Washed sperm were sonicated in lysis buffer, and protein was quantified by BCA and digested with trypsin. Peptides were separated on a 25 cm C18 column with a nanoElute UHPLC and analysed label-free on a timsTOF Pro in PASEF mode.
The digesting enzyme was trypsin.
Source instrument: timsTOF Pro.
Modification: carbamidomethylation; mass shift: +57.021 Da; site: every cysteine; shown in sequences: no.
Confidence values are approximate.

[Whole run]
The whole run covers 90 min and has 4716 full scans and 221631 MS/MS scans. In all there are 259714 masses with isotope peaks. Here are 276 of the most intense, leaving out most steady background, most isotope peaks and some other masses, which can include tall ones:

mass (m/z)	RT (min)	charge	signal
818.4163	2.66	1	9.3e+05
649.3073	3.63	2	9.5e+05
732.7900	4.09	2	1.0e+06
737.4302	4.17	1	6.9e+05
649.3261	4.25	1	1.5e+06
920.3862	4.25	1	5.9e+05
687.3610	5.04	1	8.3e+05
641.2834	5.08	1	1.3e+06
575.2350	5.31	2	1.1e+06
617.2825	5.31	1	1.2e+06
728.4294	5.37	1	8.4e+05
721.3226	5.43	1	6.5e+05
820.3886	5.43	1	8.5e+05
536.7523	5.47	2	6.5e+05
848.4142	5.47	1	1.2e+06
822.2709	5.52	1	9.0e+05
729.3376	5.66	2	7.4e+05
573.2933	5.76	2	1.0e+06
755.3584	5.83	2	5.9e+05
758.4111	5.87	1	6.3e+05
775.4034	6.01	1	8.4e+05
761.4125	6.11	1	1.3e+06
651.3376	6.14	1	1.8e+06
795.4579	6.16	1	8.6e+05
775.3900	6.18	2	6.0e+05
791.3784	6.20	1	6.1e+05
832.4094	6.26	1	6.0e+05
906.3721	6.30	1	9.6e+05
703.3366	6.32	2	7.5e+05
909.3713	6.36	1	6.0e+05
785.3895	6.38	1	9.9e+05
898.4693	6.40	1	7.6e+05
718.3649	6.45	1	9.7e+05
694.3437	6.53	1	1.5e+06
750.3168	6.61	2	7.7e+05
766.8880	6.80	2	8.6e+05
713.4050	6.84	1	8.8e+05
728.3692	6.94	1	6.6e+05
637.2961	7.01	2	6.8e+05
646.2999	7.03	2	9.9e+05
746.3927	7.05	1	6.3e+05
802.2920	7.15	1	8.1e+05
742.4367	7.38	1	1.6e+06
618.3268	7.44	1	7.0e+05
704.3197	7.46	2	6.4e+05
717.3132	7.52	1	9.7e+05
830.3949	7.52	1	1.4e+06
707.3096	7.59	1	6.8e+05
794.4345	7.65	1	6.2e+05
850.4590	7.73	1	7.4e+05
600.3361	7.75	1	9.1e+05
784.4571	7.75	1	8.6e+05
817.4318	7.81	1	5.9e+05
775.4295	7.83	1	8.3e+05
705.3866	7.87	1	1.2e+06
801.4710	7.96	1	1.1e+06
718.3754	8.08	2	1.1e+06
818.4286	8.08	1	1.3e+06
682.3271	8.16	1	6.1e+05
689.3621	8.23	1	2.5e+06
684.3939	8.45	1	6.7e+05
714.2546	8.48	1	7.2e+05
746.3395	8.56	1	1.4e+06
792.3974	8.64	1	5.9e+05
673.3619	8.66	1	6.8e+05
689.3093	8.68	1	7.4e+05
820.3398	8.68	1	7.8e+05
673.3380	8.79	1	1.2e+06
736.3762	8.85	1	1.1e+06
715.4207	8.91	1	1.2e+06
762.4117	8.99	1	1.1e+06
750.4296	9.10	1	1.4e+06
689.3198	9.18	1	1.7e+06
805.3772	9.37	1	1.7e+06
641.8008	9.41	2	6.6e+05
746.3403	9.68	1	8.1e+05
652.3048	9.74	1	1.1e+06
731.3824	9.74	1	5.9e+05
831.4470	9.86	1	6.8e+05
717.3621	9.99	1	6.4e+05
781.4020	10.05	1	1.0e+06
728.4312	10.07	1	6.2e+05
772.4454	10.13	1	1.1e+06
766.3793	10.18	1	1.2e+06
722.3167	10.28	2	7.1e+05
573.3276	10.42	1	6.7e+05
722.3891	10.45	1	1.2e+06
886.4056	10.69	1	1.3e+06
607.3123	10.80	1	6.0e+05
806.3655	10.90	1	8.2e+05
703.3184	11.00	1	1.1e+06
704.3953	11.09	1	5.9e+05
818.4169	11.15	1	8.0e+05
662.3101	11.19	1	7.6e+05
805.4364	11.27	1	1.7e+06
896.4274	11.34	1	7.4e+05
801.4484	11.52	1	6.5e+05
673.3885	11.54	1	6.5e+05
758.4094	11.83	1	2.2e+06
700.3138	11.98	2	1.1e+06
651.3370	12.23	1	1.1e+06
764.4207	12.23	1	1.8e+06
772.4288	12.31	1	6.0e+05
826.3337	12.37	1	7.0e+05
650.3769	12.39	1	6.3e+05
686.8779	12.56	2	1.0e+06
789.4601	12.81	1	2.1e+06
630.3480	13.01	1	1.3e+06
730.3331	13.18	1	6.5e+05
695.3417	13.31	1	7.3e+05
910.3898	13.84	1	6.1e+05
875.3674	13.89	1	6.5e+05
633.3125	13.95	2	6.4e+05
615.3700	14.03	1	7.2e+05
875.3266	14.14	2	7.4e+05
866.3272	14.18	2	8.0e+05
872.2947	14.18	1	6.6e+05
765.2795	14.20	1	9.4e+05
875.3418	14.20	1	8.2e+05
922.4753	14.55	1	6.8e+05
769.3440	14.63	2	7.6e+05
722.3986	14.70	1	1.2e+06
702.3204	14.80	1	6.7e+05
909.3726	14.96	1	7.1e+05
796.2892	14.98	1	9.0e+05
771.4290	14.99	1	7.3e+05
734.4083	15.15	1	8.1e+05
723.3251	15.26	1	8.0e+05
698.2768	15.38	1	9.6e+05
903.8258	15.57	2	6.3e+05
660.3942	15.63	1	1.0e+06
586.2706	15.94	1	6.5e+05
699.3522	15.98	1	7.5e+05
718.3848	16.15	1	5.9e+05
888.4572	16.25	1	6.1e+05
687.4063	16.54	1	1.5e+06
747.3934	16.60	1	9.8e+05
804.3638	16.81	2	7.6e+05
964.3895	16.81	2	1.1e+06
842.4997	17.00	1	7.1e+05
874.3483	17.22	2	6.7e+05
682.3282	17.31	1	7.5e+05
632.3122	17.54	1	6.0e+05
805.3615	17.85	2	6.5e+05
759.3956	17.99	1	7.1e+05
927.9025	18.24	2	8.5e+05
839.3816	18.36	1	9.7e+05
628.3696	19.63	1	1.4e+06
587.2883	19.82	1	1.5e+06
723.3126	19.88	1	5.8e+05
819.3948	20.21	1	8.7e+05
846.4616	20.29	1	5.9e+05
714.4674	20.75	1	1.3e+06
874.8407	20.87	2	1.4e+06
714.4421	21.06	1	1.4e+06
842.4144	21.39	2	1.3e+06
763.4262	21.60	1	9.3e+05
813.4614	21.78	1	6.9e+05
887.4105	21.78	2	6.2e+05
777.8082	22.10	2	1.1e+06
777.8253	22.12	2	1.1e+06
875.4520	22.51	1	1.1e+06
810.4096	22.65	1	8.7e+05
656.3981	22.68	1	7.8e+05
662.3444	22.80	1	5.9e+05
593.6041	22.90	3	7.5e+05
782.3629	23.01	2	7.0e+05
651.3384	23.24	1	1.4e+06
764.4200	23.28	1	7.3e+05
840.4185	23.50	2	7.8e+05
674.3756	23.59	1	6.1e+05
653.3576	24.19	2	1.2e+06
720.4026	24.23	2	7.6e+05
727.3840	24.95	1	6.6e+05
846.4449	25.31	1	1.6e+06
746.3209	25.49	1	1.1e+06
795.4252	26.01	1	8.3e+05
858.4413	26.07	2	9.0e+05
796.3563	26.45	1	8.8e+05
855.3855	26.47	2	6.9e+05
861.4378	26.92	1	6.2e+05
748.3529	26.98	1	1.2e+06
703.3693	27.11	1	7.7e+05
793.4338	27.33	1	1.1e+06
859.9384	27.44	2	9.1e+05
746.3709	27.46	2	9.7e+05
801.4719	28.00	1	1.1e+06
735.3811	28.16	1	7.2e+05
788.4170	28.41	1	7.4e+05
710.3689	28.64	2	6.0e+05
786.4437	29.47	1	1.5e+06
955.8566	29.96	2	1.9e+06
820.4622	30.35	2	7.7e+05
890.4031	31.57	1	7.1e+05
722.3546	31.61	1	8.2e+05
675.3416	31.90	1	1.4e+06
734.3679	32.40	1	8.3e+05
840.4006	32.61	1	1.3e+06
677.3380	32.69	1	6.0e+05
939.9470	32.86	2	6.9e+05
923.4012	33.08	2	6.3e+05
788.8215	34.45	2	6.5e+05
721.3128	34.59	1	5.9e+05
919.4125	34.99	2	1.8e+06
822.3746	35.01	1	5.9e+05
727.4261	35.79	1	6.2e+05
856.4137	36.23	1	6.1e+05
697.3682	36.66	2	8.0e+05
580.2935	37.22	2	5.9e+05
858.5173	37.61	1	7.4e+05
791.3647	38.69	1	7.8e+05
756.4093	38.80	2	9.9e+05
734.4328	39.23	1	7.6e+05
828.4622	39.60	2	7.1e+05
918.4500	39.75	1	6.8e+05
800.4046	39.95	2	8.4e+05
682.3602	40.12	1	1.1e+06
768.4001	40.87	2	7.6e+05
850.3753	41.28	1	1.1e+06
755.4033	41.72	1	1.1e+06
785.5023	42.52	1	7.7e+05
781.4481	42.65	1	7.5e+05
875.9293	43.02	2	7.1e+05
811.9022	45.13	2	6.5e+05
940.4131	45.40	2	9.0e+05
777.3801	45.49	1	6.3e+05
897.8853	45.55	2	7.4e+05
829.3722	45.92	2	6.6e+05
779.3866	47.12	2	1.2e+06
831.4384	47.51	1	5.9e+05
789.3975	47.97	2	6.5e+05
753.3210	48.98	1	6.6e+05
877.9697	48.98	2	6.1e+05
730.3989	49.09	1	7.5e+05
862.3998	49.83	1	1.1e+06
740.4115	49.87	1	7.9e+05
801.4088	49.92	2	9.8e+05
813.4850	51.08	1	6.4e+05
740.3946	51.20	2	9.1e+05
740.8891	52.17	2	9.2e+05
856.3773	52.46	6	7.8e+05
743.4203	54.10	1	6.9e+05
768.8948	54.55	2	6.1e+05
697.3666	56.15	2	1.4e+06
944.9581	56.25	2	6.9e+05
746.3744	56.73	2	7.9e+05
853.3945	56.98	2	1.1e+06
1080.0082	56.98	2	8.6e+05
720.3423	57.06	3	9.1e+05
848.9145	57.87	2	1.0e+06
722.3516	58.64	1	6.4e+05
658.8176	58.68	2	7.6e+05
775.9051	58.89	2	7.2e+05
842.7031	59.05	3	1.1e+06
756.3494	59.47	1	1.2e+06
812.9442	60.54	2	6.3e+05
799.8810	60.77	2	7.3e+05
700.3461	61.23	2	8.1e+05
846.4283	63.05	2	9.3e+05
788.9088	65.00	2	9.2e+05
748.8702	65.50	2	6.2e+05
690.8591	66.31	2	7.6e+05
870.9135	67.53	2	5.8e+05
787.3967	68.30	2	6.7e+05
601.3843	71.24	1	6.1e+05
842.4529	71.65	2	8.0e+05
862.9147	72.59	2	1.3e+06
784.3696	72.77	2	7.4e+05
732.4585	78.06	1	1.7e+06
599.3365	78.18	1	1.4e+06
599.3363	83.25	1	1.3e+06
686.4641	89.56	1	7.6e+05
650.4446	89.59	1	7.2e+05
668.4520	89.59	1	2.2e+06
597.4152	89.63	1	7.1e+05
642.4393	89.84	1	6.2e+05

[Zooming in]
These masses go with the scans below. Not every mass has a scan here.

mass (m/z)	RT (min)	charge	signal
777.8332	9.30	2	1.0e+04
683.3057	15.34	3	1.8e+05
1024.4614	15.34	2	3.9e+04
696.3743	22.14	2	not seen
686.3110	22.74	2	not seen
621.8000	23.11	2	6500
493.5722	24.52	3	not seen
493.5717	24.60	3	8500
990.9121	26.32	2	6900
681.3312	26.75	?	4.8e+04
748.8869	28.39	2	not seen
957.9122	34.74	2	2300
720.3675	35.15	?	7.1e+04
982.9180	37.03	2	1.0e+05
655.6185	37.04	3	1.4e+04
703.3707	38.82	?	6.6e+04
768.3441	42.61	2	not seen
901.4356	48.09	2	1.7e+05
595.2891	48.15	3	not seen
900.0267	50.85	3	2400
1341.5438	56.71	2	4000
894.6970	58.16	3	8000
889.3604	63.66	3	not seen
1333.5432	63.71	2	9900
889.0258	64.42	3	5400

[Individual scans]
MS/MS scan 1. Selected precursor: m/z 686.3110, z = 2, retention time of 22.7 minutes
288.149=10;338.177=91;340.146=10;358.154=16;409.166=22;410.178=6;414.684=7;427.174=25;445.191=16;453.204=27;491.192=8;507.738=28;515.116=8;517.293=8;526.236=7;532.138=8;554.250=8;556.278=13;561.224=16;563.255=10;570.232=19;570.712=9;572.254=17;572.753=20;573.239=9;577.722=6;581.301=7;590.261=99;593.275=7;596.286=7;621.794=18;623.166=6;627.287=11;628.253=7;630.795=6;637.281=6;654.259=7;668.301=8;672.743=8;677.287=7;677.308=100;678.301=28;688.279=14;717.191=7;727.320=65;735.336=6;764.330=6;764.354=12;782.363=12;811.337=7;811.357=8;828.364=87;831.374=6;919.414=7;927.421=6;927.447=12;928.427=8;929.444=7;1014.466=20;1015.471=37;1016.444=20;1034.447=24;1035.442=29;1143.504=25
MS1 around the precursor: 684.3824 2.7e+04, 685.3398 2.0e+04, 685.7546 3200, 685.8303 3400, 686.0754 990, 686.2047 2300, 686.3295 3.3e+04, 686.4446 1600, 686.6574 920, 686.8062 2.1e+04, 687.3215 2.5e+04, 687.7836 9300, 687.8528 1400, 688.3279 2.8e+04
Best match: EVESVTHHDYR, probability 99%
Annotated peaks: 338.177 = y2, 340.146 = b3-H2O, 358.154 = b3, 414.684 = y6++, 427.174 = b4-H2O, 445.191 = b4, 453.204 = y3, 491.192 = int. THHD, 507.738 = y8++, 526.236 = b5-H2O, 563.255 = y9-H2O++, 572.254 = y9++, 572.753 = y9++ 13C, 573.239 = y4-NH3, 590.261 = y4, 621.794 = y10++, 627.287 = b6-H2O, 677.308 = prec-H2O++, 727.320 = y5, 764.354 = b7-H2O, 782.363 = b7, 811.357 = y6-NH3, 828.364 = y6, 919.414 = b8, 927.447 = y7, 1014.466 = y8, 1016.444 = b9-H2O, 1034.447 = b9, 1035.442 = b9 13C, 1143.504 = y9

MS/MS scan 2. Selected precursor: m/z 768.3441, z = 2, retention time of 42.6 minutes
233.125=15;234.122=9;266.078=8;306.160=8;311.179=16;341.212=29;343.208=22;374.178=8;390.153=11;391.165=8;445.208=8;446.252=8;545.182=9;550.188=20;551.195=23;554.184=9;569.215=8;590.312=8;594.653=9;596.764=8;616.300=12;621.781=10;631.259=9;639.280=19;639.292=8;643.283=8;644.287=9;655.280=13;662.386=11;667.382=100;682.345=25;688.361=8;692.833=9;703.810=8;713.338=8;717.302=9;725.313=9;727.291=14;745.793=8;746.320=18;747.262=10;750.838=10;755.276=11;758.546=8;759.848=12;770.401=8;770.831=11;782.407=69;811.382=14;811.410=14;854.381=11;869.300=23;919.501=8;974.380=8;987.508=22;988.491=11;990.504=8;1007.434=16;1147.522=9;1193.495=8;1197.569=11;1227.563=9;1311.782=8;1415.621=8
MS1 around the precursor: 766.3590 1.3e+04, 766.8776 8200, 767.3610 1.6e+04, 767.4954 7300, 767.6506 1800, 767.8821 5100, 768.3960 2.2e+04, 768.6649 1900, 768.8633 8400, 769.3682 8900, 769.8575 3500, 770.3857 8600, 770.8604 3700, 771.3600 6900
Best match: PYECGFDPLNPAR, probability 55% or anything else, probability 45%
Annotated peaks: 233.125 = a2, 343.208 = y3, 550.188 = b4, 667.382 = y6, 759.848 = prec-NH3++, 782.407 = y7, 869.300 = b7, 1193.495 = b10

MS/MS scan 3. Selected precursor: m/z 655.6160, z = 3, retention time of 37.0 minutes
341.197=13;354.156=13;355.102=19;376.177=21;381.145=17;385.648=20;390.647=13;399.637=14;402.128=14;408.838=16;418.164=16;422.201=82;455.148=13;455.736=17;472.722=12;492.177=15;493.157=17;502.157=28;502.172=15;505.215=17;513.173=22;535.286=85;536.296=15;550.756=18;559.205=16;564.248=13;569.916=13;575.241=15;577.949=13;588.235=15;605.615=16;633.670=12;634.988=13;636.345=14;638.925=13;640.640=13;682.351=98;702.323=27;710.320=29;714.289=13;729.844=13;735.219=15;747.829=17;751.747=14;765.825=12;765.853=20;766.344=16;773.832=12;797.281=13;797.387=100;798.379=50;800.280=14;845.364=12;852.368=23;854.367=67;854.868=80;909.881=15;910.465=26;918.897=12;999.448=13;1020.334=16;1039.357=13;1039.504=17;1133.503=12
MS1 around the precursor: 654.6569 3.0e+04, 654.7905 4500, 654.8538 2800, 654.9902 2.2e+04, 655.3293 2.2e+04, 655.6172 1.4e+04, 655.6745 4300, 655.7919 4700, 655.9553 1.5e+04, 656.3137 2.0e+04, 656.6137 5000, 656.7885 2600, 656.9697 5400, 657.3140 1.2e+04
Best match: EQCQDHQELDFISGMK, probability 99%
Annotated peaks: 381.145 = int. QDH, 399.637 = b6++, 422.201 = y4, 455.148 = b7-NH3++, 455.736 = y8++, 535.286 = y5, 569.916 = y14+++, 682.351 = y6, 710.320 = y12++, 765.853 = y13-NH3++, 797.387 = y7, 845.364 = y14-H2O++, 854.367 = y14++, 854.868 = y14++ 13C, 909.881 = b15++, 910.465 = y8, 1039.504 = y9

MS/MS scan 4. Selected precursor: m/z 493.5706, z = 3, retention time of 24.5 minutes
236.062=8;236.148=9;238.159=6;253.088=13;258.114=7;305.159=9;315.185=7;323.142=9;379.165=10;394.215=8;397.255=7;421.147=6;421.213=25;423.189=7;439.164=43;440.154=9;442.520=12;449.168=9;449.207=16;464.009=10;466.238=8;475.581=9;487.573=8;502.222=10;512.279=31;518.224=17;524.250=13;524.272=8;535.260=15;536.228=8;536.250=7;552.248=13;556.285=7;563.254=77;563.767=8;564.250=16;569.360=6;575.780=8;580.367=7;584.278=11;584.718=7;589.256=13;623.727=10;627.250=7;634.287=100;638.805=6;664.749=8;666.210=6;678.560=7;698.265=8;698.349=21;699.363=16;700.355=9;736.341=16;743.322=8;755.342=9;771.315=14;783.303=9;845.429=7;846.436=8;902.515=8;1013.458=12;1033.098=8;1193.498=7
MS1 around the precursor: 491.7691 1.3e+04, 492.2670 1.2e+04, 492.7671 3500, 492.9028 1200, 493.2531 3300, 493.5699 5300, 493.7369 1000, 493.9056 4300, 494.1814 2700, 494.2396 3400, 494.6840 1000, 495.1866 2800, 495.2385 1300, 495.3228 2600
Best match: [-18.0106]-ETVHNAFWDHLK, probability 75% or anything else, probability 25%
Annotated peaks: 323.142 = int. HNA, 397.255 = y3, 421.213 = a4, 449.207 = b4, 487.573 = prec-H2O+++, 512.279 = y4, 535.260 = a5, 552.248 = int. WDHL, 563.254 = b5, 575.780 = y9-NH3++, 584.278 = y9++, 634.287 = b6, 698.349 = y5, 845.429 = y6, 1013.458 = y8-NH3

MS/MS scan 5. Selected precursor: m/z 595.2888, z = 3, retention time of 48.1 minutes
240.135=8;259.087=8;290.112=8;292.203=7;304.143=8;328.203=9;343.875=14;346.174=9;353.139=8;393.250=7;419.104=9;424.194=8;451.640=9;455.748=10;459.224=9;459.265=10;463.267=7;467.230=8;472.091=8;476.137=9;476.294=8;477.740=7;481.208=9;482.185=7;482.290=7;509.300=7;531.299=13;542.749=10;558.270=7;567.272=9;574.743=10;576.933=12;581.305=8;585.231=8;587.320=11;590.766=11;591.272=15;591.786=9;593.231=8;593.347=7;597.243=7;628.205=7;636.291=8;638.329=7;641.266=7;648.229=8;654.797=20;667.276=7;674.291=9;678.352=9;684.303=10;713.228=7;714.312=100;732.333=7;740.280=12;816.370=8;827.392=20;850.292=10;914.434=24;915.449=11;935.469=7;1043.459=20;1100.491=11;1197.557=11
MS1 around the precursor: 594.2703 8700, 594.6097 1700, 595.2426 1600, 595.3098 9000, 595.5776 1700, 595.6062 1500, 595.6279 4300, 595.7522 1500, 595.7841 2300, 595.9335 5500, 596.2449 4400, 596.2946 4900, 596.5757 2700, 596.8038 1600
Best match: TMLLQPGESLGS[-18.0106]YSYR, probability 45% or TMLLQPGESLGSYS[-18.0106]YR, probability 40% or anything else, probability 15%
Annotated peaks (top candidate): 290.112 = int. GS[-18.0106]Y, 346.174 = b3, 459.265 = b4, 587.320 = b5, 590.766 = y11-NH3++, 591.272 = y11-NH3++ 13C, 654.797 = y12-NH3++, 714.312 = y6, 827.392 = y7, 914.434 = y8, 1043.459 = y9, 1100.491 = y10, 1197.557 = y11

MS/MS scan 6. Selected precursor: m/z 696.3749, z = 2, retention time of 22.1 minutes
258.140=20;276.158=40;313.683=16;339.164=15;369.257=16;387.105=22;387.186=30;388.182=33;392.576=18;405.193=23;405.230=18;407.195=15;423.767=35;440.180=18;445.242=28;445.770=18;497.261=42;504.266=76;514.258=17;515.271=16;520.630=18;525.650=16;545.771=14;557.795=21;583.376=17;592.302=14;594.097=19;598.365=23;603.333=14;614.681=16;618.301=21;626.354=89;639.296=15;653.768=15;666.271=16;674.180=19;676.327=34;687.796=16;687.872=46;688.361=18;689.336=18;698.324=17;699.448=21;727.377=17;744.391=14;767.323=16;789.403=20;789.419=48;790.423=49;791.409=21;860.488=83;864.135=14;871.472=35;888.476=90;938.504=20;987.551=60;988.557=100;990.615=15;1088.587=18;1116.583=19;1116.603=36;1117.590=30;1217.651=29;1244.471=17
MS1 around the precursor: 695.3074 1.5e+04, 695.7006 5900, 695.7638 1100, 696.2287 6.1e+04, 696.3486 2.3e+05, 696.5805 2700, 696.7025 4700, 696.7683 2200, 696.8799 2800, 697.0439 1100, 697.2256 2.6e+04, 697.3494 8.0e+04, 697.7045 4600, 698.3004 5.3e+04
Best match: RLENLYVVEEK, probability 99%
Annotated peaks: 258.140 = y2-H2O, 276.158 = y2, 313.683 = b5++, 387.186 = y3-H2O, 405.193 = y3, 497.261 = y8++, 504.266 = y4, 598.365 = a5, 603.333 = y5, 626.354 = b5, 687.872 = prec-NH3++, 789.419 = b6, 790.423 = b6 13C, 860.488 = a7, 871.472 = b7-NH3, 888.476 = b7, 987.551 = b8, 1116.603 = b9, 1217.651 = y10-H2O

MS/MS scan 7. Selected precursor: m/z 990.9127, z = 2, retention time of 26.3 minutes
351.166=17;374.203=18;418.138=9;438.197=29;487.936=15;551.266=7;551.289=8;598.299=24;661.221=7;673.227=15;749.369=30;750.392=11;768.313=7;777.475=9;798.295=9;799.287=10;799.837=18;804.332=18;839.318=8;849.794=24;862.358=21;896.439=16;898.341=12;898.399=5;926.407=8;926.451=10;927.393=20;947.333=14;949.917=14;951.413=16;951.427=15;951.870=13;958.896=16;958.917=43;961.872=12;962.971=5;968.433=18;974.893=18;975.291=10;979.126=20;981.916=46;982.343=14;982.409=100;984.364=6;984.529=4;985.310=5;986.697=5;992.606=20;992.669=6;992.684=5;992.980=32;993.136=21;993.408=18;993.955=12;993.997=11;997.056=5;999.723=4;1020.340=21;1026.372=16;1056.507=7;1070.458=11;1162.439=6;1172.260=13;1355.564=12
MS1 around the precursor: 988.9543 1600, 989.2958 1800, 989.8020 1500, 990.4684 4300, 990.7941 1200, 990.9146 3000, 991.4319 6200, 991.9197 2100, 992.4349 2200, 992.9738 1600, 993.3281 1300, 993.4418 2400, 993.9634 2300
Against scan 3, this peptide measures about 15.98 Da heavier. Moved by the same mass, divided by the ion's charge: scan 3's y4 to 438.197, y8 to 926.451, y14++ to 862.358.
Best match: EQCQDHQELDFISGM[+15.9949]K, probability 70% or anything else, probability 30%
Annotated peaks: 351.166 = y3, 374.203 = y4-CH4SO, 418.138 = b3, 438.197 = y4, 551.289 = y5, 661.221 = b5, 798.295 = b6, 862.358 = y14++, 926.407 = y15++, 926.451 = y8, 958.917 = prec-CH4SO++, 981.916 = prec-H2O++, 982.409 = prec-NH3++

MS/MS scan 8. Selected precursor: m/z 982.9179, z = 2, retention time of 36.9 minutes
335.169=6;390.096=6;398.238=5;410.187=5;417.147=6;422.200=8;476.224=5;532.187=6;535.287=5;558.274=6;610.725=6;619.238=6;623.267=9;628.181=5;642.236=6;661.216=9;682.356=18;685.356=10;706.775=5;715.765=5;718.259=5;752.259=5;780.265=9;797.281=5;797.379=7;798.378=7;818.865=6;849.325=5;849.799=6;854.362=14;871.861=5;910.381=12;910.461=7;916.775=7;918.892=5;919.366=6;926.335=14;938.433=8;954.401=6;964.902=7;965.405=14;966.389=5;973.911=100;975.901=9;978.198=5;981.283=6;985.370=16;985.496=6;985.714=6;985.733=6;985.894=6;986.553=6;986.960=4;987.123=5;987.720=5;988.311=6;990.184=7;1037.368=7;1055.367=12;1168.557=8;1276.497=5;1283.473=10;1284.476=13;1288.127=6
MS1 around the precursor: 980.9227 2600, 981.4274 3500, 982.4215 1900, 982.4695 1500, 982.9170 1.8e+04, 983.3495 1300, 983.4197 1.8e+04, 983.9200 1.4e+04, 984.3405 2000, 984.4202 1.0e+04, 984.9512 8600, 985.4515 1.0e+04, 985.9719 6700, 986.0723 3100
Same neutral mass as scan 3, at another charge and at about the same time. Shared peaks include scan 3's y4, y5, y6, y7, y8 and y14++.
Best match: EQCQDHQELDFISGMK, probability 99%
Annotated peaks: 335.169 = y3, 417.147 = int. QCQ, 422.200 = y4, 535.287 = y5, 642.236 = b10++, 661.216 = b5, 682.356 = y6, 706.775 = b11-H2O++, 715.765 = b11++, 780.265 = b6-H2O, 797.379 = y7, 854.362 = y14++, 910.461 = y8, 926.335 = b7, 973.911 = prec-H2O++, 1037.368 = b8-H2O, 1055.367 = b8, 1283.473 = b10, 1284.476 = b10 13C

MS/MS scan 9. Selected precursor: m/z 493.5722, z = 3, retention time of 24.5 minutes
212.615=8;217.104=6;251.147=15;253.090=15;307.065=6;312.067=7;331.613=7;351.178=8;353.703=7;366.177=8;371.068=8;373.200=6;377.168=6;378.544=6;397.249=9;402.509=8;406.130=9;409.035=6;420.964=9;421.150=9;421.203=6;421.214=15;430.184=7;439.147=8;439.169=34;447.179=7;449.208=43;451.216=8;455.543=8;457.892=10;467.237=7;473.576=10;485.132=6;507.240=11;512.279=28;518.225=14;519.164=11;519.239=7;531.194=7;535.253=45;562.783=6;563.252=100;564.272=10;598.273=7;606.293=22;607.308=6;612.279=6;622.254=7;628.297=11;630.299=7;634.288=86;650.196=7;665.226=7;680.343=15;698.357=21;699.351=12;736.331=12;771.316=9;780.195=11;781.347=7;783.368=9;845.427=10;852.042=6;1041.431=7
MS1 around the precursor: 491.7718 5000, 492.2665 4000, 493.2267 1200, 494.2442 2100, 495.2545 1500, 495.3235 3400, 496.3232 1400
Best match: [-18.0106]-ETVHNAFWDHLK, probability 70% or anything else, probability 30%
Annotated peaks: 397.249 = y3, 421.214 = a4, 439.169 = int. WDH, 449.208 = b4, 507.240 = y8-NH3++, 512.279 = y4, 563.252 = b5, 606.293 = a6, 634.288 = b6, 680.343 = y5-H2O, 698.357 = y5, 781.347 = b7, 845.427 = y6

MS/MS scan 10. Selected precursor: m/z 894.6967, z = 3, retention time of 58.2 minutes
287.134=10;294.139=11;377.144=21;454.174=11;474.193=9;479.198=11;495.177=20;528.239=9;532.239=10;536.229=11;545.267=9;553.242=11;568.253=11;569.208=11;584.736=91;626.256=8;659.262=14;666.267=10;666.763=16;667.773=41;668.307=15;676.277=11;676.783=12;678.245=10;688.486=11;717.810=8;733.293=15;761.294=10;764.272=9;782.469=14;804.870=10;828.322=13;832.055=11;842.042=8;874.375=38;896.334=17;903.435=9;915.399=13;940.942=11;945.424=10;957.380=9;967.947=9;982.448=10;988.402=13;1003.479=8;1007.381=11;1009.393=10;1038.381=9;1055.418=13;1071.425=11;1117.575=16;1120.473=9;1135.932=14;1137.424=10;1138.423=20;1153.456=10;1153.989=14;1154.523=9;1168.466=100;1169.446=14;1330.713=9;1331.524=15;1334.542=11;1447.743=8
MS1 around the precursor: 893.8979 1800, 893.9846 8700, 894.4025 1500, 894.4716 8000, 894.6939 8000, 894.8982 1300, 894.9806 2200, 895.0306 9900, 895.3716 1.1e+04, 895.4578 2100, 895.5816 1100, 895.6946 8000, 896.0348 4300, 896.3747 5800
Best match: DFNPVCGTDMITYPNECTLCM[+15.9949]K, probability 99%
Annotated peaks: 377.144 = b3, 454.174 = y3, 474.193 = b4, 479.198 = y7++, 584.736 = y9++, 666.267 = y10++, 666.763 = y10++ 13C, 668.307 = y5, 733.293 = b6, 828.322 = y6, 957.380 = y7, 1055.418 = y17++, 1071.425 = y8, 1137.424 = b10, 1153.456 = y19++, 1168.466 = y9, 1331.524 = y10, 1334.542 = b12-NH3

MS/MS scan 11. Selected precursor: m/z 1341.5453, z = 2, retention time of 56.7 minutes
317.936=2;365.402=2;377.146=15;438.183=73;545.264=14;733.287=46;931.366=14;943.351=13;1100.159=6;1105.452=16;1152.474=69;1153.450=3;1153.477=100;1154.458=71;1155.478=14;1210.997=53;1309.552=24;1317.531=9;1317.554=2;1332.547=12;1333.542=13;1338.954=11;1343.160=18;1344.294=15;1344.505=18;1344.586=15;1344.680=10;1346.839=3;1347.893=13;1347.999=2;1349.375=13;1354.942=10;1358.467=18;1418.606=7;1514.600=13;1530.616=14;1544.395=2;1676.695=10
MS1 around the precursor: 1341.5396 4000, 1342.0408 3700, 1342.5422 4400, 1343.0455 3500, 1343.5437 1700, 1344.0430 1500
The same neutral mass as scan 10, in a different charge state. A modification may sit on another residue here, which would move the fragments between the two sites. Shared peaks include that scan's b3, b6 and y19++.
Best match: DFNPVCGTDM[+15.9949]ITYPNECTLCMK, probability 90%
Annotated peaks: 377.146 = b3, 438.183 = y3, 733.287 = b6, 1152.474 = y9, 1153.450 = b10, 1153.477 = y19++, 1309.552 = prec-CH4SO++, 1332.547 = prec-H2O++, 1530.616 = b13, 1676.695 = y13

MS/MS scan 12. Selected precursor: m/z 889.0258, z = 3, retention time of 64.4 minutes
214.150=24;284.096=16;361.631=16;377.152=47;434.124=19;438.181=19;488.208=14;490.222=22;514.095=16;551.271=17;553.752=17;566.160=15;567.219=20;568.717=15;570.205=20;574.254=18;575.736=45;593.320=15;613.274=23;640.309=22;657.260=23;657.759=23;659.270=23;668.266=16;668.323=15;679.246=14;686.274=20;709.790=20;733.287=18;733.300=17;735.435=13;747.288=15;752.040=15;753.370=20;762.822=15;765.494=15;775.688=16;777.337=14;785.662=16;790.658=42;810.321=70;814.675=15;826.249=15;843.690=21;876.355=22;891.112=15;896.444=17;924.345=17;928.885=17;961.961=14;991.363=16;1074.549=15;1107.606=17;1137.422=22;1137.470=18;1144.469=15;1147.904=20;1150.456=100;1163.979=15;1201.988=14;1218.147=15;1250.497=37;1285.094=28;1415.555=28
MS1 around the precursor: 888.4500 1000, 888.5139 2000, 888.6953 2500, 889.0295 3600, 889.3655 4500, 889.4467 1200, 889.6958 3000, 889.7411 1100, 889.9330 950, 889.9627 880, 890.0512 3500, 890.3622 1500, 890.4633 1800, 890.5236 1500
Best match: no confident match

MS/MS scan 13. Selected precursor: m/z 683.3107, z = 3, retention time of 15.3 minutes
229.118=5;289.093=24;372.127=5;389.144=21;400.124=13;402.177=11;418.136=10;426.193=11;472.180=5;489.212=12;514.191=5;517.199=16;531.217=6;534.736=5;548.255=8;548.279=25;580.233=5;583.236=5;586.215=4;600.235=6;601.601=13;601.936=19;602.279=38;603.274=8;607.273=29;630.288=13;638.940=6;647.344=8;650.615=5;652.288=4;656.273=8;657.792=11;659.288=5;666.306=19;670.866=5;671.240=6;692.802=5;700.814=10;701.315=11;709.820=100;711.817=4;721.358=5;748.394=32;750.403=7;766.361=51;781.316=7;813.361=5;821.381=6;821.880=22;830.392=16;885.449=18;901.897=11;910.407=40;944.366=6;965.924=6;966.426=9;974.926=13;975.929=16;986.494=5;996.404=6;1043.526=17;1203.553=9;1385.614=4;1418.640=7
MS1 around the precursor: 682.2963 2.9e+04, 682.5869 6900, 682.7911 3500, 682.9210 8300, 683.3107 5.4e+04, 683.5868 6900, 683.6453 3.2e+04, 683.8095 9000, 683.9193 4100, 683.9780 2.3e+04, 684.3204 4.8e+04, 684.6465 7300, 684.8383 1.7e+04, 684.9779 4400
Best match: VECQISQCGTHTVCQLK, probability 99%
Annotated peaks: 229.118 = b2, 289.093 = int. CQ, 389.144 = b3, 400.124 = int. ECQ-H2O, 402.177 = int. CQI, 418.136 = int. ECQ, 517.199 = b4, 531.217 = int. ECQI, 548.279 = y4, 602.279 = y10++, 607.273 = y15+++, 630.288 = b5, 647.344 = y5, 657.792 = y11-NH3++, 666.306 = y11++, 700.814 = y12-H2O++, 701.315 = y12-NH3++, 709.820 = y12++, 748.394 = y6, 766.361 = y13++, 821.381 = y14-H2O++, 821.880 = y14-NH3++, 830.392 = y14++, 885.449 = y7, 901.897 = y15-NH3++, 910.407 = y15++, 965.924 = y16-H2O++, 966.426 = y16-NH3++, 974.926 = y16++, 986.494 = y8, 1043.526 = y9, 1203.553 = y10, 1418.640 = y12

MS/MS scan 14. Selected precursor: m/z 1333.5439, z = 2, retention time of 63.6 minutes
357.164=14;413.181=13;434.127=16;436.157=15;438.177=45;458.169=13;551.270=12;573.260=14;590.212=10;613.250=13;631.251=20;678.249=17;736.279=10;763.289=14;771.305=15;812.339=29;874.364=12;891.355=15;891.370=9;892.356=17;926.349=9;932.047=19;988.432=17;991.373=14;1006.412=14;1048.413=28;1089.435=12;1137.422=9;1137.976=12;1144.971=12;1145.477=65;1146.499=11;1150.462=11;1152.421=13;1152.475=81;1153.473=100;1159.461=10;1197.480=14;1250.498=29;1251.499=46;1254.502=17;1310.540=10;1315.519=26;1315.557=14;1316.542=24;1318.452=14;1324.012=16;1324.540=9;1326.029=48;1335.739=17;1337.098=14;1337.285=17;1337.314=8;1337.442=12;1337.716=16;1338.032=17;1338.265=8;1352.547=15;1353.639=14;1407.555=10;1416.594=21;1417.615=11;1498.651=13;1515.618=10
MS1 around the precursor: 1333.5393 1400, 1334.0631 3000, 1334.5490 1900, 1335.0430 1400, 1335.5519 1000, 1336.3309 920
Compared with scan 10, this peptide measures about 16.00 Da lighter. The peaks in common include that scan's b10. Moved by the same mass, divided by the ion's charge: that scan's y3 to 438.177, y6 to 812.339, y9 to 1152.475, y10 to 1315.557, y19++ to 1145.477.
Best match: DFNPVCGTDMITYPNECTLCMK, probability 99%
Annotated peaks: 434.127 = int. CGTD, 438.177 = y3, 551.270 = y4, 573.260 = b5, 812.339 = y6, 891.370 = b8, 1006.412 = b9, 1137.422 = b10, 1145.477 = y19++, 1152.475 = y9, 1153.473 = y9 13C, 1250.498 = b11, 1315.557 = y10, 1324.540 = prec-H2O++, 1416.594 = y11

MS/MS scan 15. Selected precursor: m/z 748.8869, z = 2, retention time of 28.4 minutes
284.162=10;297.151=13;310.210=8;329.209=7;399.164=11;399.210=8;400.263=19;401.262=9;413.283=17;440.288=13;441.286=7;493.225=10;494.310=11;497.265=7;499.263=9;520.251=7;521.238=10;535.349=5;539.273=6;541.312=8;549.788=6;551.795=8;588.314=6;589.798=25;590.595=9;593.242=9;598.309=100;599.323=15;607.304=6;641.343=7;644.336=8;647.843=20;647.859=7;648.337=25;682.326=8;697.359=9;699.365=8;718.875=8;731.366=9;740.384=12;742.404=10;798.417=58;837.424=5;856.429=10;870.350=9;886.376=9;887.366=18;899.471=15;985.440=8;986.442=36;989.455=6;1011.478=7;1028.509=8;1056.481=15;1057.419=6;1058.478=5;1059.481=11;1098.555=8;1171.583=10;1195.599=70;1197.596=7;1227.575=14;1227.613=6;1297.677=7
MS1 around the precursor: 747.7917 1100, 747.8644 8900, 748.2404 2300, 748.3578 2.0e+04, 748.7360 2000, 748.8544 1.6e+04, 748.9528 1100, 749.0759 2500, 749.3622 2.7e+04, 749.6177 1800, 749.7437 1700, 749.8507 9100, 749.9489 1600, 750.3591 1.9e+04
Best match: TTVPAQTPWDKPR, probability 99%
Annotated peaks: 284.162 = b3-H2O, 297.151 = int. PAQ, 399.164 = int. PWD, 400.263 = y3, 549.788 = y9++, 589.798 = y10-NH3++, 598.309 = b6, 647.843 = y11++, 682.326 = b7-NH3, 699.365 = b7, 740.384 = prec-NH3++, 798.417 = y6, 899.471 = y7, 1098.555 = y9, 1195.599 = y10

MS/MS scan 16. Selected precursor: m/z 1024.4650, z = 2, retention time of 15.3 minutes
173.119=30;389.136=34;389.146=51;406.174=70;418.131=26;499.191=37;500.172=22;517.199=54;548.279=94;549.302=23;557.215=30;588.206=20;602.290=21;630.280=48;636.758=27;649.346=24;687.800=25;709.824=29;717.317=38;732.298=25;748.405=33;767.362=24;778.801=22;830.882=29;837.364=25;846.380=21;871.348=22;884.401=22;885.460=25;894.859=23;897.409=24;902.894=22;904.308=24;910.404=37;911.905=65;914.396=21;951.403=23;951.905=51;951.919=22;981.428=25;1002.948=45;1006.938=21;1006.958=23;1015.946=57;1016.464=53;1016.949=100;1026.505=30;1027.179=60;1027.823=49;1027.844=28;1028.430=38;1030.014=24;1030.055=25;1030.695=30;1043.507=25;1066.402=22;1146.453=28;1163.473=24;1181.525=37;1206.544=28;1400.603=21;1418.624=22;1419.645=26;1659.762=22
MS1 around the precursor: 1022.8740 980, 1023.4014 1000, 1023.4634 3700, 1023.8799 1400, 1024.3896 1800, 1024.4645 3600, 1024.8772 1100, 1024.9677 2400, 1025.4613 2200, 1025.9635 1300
The same neutral mass as scan 13, in a different charge state and at about the same time. The peaks in common include that scan's y4, y6, y7, y9, y10++, y12, y12++ and y15++.
Best match: VECQISQCGTHTVCQLK, probability 99%
Annotated peaks: 389.146 = b3, 418.131 = int. ECQ, 499.191 = b4-H2O, 500.172 = b4-NH3, 517.199 = b4, 548.279 = y4, 602.290 = y10++, 630.280 = b5, 709.824 = y12++, 717.317 = b6, 748.405 = y6, 885.460 = y7, 894.859 = b15++, 910.404 = y15++, 951.403 = b16++, 951.905 = b16++ 13C, 1015.946 = prec-NH3++, 1026.505 = y9-NH3, 1043.507 = y9, 1146.453 = b10-NH3, 1163.473 = b10, 1400.603 = y12-H2O, 1418.624 = y12, 1659.762 = y14

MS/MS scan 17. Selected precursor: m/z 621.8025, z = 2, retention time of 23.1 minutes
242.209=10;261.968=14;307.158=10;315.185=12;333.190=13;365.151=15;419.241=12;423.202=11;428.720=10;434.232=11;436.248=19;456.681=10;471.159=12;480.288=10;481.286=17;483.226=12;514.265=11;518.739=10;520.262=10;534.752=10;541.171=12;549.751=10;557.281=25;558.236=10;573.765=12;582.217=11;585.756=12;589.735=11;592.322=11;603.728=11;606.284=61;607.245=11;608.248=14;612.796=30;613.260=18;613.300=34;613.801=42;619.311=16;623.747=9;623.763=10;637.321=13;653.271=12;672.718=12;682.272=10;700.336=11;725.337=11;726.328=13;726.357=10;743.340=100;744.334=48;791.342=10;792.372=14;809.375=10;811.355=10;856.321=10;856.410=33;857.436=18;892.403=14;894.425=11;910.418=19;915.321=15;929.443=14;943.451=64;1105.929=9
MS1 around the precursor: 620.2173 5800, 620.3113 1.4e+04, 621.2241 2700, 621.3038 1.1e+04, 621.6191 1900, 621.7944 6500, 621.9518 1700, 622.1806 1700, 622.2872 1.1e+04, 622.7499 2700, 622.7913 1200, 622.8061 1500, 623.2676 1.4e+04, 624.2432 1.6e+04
Best match: EGLSIHDGTWK, probability 99%
Annotated peaks: 333.190 = y2, 428.720 = y7++, 434.232 = y3, 520.262 = y9-NH3++, 557.281 = y10++, 606.284 = y5, 612.796 = prec-H2O++, 613.300 = prec-NH3++, 613.801 = prec-NH3++ 13C, 619.311 = b6-H2O, 637.321 = b6, 725.337 = y6-H2O, 726.328 = y6-NH3, 743.340 = y6, 809.375 = b8, 856.410 = y7, 892.403 = b9-H2O, 910.418 = b9, 943.451 = y8

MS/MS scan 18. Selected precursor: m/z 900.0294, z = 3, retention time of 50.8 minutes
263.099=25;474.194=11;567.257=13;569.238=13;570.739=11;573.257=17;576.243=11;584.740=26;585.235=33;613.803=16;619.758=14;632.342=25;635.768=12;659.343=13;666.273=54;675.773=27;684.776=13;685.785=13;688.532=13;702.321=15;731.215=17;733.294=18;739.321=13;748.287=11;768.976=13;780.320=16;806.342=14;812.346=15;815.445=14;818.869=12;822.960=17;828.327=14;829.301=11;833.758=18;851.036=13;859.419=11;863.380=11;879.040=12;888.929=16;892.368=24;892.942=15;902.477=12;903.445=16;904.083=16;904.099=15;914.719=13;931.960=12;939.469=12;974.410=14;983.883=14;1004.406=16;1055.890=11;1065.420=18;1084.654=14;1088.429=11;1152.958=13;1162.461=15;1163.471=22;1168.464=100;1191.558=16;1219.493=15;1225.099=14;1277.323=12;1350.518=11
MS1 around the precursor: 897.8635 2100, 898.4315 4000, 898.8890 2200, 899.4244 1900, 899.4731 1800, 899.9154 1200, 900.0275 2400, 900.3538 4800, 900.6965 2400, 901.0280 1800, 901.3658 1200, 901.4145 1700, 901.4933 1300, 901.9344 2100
Relative to scan 10, this peptide measures about 16.00 Da heavier. The peaks in common include that scan's b4, b6, y6, y9, y9++ and y10++.
Best match: DFNPVCGTDM[+15.9949]ITYPNECTLCM[+15.9949]K, probability 90%
Annotated peaks: 263.099 = b2, 474.194 = b4, 567.257 = y4, 573.257 = b5, 584.740 = y9++, 666.273 = y10++, 733.294 = b6, 828.327 = y6, 974.410 = y16-H2O++, 1152.958 = y19-NH3++, 1168.464 = y9, 1350.518 = b12-NH3

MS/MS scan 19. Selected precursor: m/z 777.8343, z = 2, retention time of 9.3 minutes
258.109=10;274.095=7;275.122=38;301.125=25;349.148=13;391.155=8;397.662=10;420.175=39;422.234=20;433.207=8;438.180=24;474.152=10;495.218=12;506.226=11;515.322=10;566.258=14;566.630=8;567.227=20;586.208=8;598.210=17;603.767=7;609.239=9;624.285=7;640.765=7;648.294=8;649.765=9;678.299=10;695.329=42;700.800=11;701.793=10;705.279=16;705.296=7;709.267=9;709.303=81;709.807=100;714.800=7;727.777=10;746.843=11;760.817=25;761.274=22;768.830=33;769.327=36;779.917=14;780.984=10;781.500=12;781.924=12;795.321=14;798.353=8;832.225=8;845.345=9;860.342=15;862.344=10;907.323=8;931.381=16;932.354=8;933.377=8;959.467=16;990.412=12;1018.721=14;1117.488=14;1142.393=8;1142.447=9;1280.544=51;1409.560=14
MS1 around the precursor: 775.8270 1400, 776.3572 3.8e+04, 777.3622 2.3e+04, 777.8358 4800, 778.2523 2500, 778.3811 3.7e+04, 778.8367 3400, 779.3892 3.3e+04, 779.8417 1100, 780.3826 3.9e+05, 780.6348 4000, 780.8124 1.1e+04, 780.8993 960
Best match: HHYCYVASDFQK, probability 99%
Annotated peaks: 275.122 = b2, 301.125 = int. HY, 391.155 = int. DFQ, 420.175 = b3-H2O, 422.234 = y3, 438.180 = b3, 567.227 = b9++, 598.210 = b4, 624.285 = y5, 640.765 = b10++, 678.299 = y6-NH3, 695.329 = y6, 700.800 = y11-NH3++, 709.303 = y11++, 709.807 = y11++ 13C, 761.274 = b5, 768.830 = prec-H2O++, 769.327 = prec-NH3++, 860.342 = b6, 931.381 = b7, 1117.488 = y9, 1280.544 = y10

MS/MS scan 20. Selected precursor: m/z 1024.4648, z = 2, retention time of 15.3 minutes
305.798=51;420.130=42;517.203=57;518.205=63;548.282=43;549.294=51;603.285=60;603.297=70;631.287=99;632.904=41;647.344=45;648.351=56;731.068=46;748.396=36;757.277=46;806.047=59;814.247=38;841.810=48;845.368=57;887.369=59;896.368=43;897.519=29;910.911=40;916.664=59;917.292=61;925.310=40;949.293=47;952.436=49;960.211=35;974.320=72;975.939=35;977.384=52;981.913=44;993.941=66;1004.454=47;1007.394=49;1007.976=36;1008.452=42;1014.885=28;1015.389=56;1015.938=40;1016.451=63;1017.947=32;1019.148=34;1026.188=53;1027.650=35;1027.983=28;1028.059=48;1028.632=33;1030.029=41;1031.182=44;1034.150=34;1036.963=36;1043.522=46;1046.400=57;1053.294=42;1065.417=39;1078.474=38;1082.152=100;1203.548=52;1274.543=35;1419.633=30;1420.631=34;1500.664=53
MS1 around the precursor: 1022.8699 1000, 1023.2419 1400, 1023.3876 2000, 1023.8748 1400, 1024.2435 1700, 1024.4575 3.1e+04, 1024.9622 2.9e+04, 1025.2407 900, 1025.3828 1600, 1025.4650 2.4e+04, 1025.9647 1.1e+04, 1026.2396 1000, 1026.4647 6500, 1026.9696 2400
The same precursor as scan 16 and at about the same time. Shared peaks include that scan's b4, y4, y6 and y9.
Best match: VECQISQCGTHTVCQLK, probability 90%
Annotated peaks: 517.203 = b4, 548.282 = y4, 647.344 = y5, 748.396 = y6, 845.368 = b7, 1043.522 = y9, 1203.548 = y10

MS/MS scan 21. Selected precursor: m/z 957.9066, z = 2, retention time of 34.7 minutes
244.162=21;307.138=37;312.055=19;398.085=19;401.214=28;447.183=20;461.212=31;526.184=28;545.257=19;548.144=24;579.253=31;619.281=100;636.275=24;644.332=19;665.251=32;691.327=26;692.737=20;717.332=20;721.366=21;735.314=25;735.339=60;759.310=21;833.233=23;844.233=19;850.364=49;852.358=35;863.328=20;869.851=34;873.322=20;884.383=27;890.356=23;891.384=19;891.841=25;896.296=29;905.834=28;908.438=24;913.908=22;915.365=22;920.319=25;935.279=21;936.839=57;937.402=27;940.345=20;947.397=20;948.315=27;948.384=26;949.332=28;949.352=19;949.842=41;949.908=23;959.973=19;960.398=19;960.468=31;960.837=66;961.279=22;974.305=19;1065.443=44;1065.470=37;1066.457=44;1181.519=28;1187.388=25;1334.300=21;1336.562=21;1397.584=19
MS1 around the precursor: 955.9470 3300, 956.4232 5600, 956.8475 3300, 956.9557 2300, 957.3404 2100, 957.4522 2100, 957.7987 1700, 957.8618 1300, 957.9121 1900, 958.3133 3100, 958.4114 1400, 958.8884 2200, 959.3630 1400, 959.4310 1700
Best match: FLCTGGVDPYADPNTCK, probability 99%
Annotated peaks: 307.138 = y2, 447.183 = int. DPYA, 579.253 = b5, 619.281 = y5, 636.275 = b6, 717.332 = b7-H2O, 735.339 = b7, 850.364 = b8, 884.383 = y16++, 1065.470 = y9, 1181.519 = b11, 1336.562 = y12

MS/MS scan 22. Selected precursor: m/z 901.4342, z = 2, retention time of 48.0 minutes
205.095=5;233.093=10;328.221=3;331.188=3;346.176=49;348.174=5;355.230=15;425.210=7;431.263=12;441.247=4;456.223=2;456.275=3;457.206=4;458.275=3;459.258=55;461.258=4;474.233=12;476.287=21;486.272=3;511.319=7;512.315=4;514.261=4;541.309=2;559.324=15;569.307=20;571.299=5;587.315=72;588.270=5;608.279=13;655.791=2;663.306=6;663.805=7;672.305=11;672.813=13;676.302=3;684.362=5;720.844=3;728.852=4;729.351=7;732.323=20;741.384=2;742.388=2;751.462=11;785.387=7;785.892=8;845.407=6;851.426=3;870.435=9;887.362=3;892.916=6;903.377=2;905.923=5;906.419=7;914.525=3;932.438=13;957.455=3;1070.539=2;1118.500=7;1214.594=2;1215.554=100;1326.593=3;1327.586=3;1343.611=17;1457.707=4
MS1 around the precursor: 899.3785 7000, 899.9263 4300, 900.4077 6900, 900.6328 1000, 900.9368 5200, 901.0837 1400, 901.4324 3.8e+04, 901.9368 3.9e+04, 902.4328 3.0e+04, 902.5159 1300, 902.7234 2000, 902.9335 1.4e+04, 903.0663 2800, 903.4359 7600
Best match: TMLLQPGESLGSYSYR, probability 99%
Annotated peaks: 205.095 = a2, 233.093 = b2, 346.176 = b3, 355.230 = int. LLQ, 425.210 = y3, 431.263 = a4, 441.247 = b4-H2O, 459.258 = b4, 486.272 = int. MLLQ, 559.324 = a5, 569.307 = b5-H2O, 587.315 = b5, 588.270 = y4, 608.279 = y11++, 663.306 = y12-H2O++, 663.805 = y12-H2O++ 13C, 672.305 = y12++, 672.813 = y12++ 13C, 684.362 = b6, 728.852 = y13++, 729.351 = y13++ 13C, 732.323 = y6, 741.384 = b7, 785.387 = y14++, 785.892 = y14++ 13C, 845.407 = y7, 870.435 = b8, 892.916 = prec-NH3++, 932.438 = y8, 957.455 = b9, 1070.539 = b10, 1118.500 = y10, 1214.594 = b12, 1215.554 = y11, 1326.593 = y12-NH3, 1327.586 = y12-NH3 13C, 1343.611 = y12

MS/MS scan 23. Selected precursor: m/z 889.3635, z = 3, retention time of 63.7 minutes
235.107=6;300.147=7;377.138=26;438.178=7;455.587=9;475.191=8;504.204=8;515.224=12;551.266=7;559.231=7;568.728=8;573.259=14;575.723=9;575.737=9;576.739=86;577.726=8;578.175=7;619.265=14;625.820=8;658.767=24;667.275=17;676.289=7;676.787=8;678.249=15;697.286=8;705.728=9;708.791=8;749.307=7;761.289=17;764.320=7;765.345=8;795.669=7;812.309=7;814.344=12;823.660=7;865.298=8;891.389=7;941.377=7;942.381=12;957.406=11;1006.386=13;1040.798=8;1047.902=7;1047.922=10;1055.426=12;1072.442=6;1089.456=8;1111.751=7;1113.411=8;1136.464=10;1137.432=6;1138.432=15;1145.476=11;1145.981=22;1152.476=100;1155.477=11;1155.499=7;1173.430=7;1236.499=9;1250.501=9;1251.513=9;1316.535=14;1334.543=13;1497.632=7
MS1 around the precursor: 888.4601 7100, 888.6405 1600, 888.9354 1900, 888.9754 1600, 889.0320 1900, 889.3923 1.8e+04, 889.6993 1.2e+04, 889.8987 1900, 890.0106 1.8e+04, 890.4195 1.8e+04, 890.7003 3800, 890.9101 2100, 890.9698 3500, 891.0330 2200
Same neutral mass as scan 14, at another charge and at about the same time. Shared peaks include scan 14's b5, b10, b11, y3, y4, y9 and y19++.
Best match: DFNPVCGTDMITYPNECTLCMK, probability 90%
Annotated peaks: 235.107 = a2, 377.138 = b3, 438.178 = y3, 504.204 = int. YPNE, 515.224 = int. PVCGT, 551.266 = y4, 573.259 = b5, 576.739 = y9++, 708.791 = y11++, 765.345 = y12++, 941.377 = y7, 1006.386 = b9, 1055.426 = y8, 1136.464 = y19-H2O++, 1137.432 = b10, 1145.476 = y19++, 1145.981 = y19++ 13C, 1152.476 = y9, 1250.501 = b11, 1251.513 = b11 13C, 1334.543 = b12-NH3

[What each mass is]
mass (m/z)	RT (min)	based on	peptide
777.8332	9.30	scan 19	HHYCYVASDFQK
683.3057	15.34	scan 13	VECQISQCGTHTVCQLK
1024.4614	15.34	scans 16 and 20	VECQISQCGTHTVCQLK
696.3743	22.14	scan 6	RLENLYVVEEK
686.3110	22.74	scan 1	EVESVTHHDYR
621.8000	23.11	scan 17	EGLSIHDGTWK
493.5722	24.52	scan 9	[-18.0106]-ETVHNAFWDHLK (uncertain)
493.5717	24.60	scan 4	[-18.0106]-ETVHNAFWDHLK (uncertain)
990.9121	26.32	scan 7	EQCQDHQELDFISGM[+15.9949]K (uncertain)
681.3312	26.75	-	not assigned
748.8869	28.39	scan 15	TTVPAQTPWDKPR
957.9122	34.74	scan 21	FLCTGGVDPYADPNTCK
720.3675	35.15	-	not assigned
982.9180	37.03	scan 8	EQCQDHQELDFISGMK
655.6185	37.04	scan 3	EQCQDHQELDFISGMK
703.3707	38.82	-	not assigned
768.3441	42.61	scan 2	PYECGFDPLNPAR (uncertain)
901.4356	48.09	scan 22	TMLLQPGESLGSYSYR
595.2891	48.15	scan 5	TMLLQPGESLGS[-18.0106]YSYR (site uncertain)
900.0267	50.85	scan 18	DFNPVCGTDM[+15.9949]ITYPNECTLCM[+15.9949]K
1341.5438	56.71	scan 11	DFNPVCGTDM[+15.9949]ITYPNECTLCMK
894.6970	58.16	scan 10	DFNPVCGTDMITYPNECTLCM[+15.9949]K
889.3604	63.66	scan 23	DFNPVCGTDMITYPNECTLCMK
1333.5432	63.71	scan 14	DFNPVCGTDMITYPNECTLCMK
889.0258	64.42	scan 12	not assigned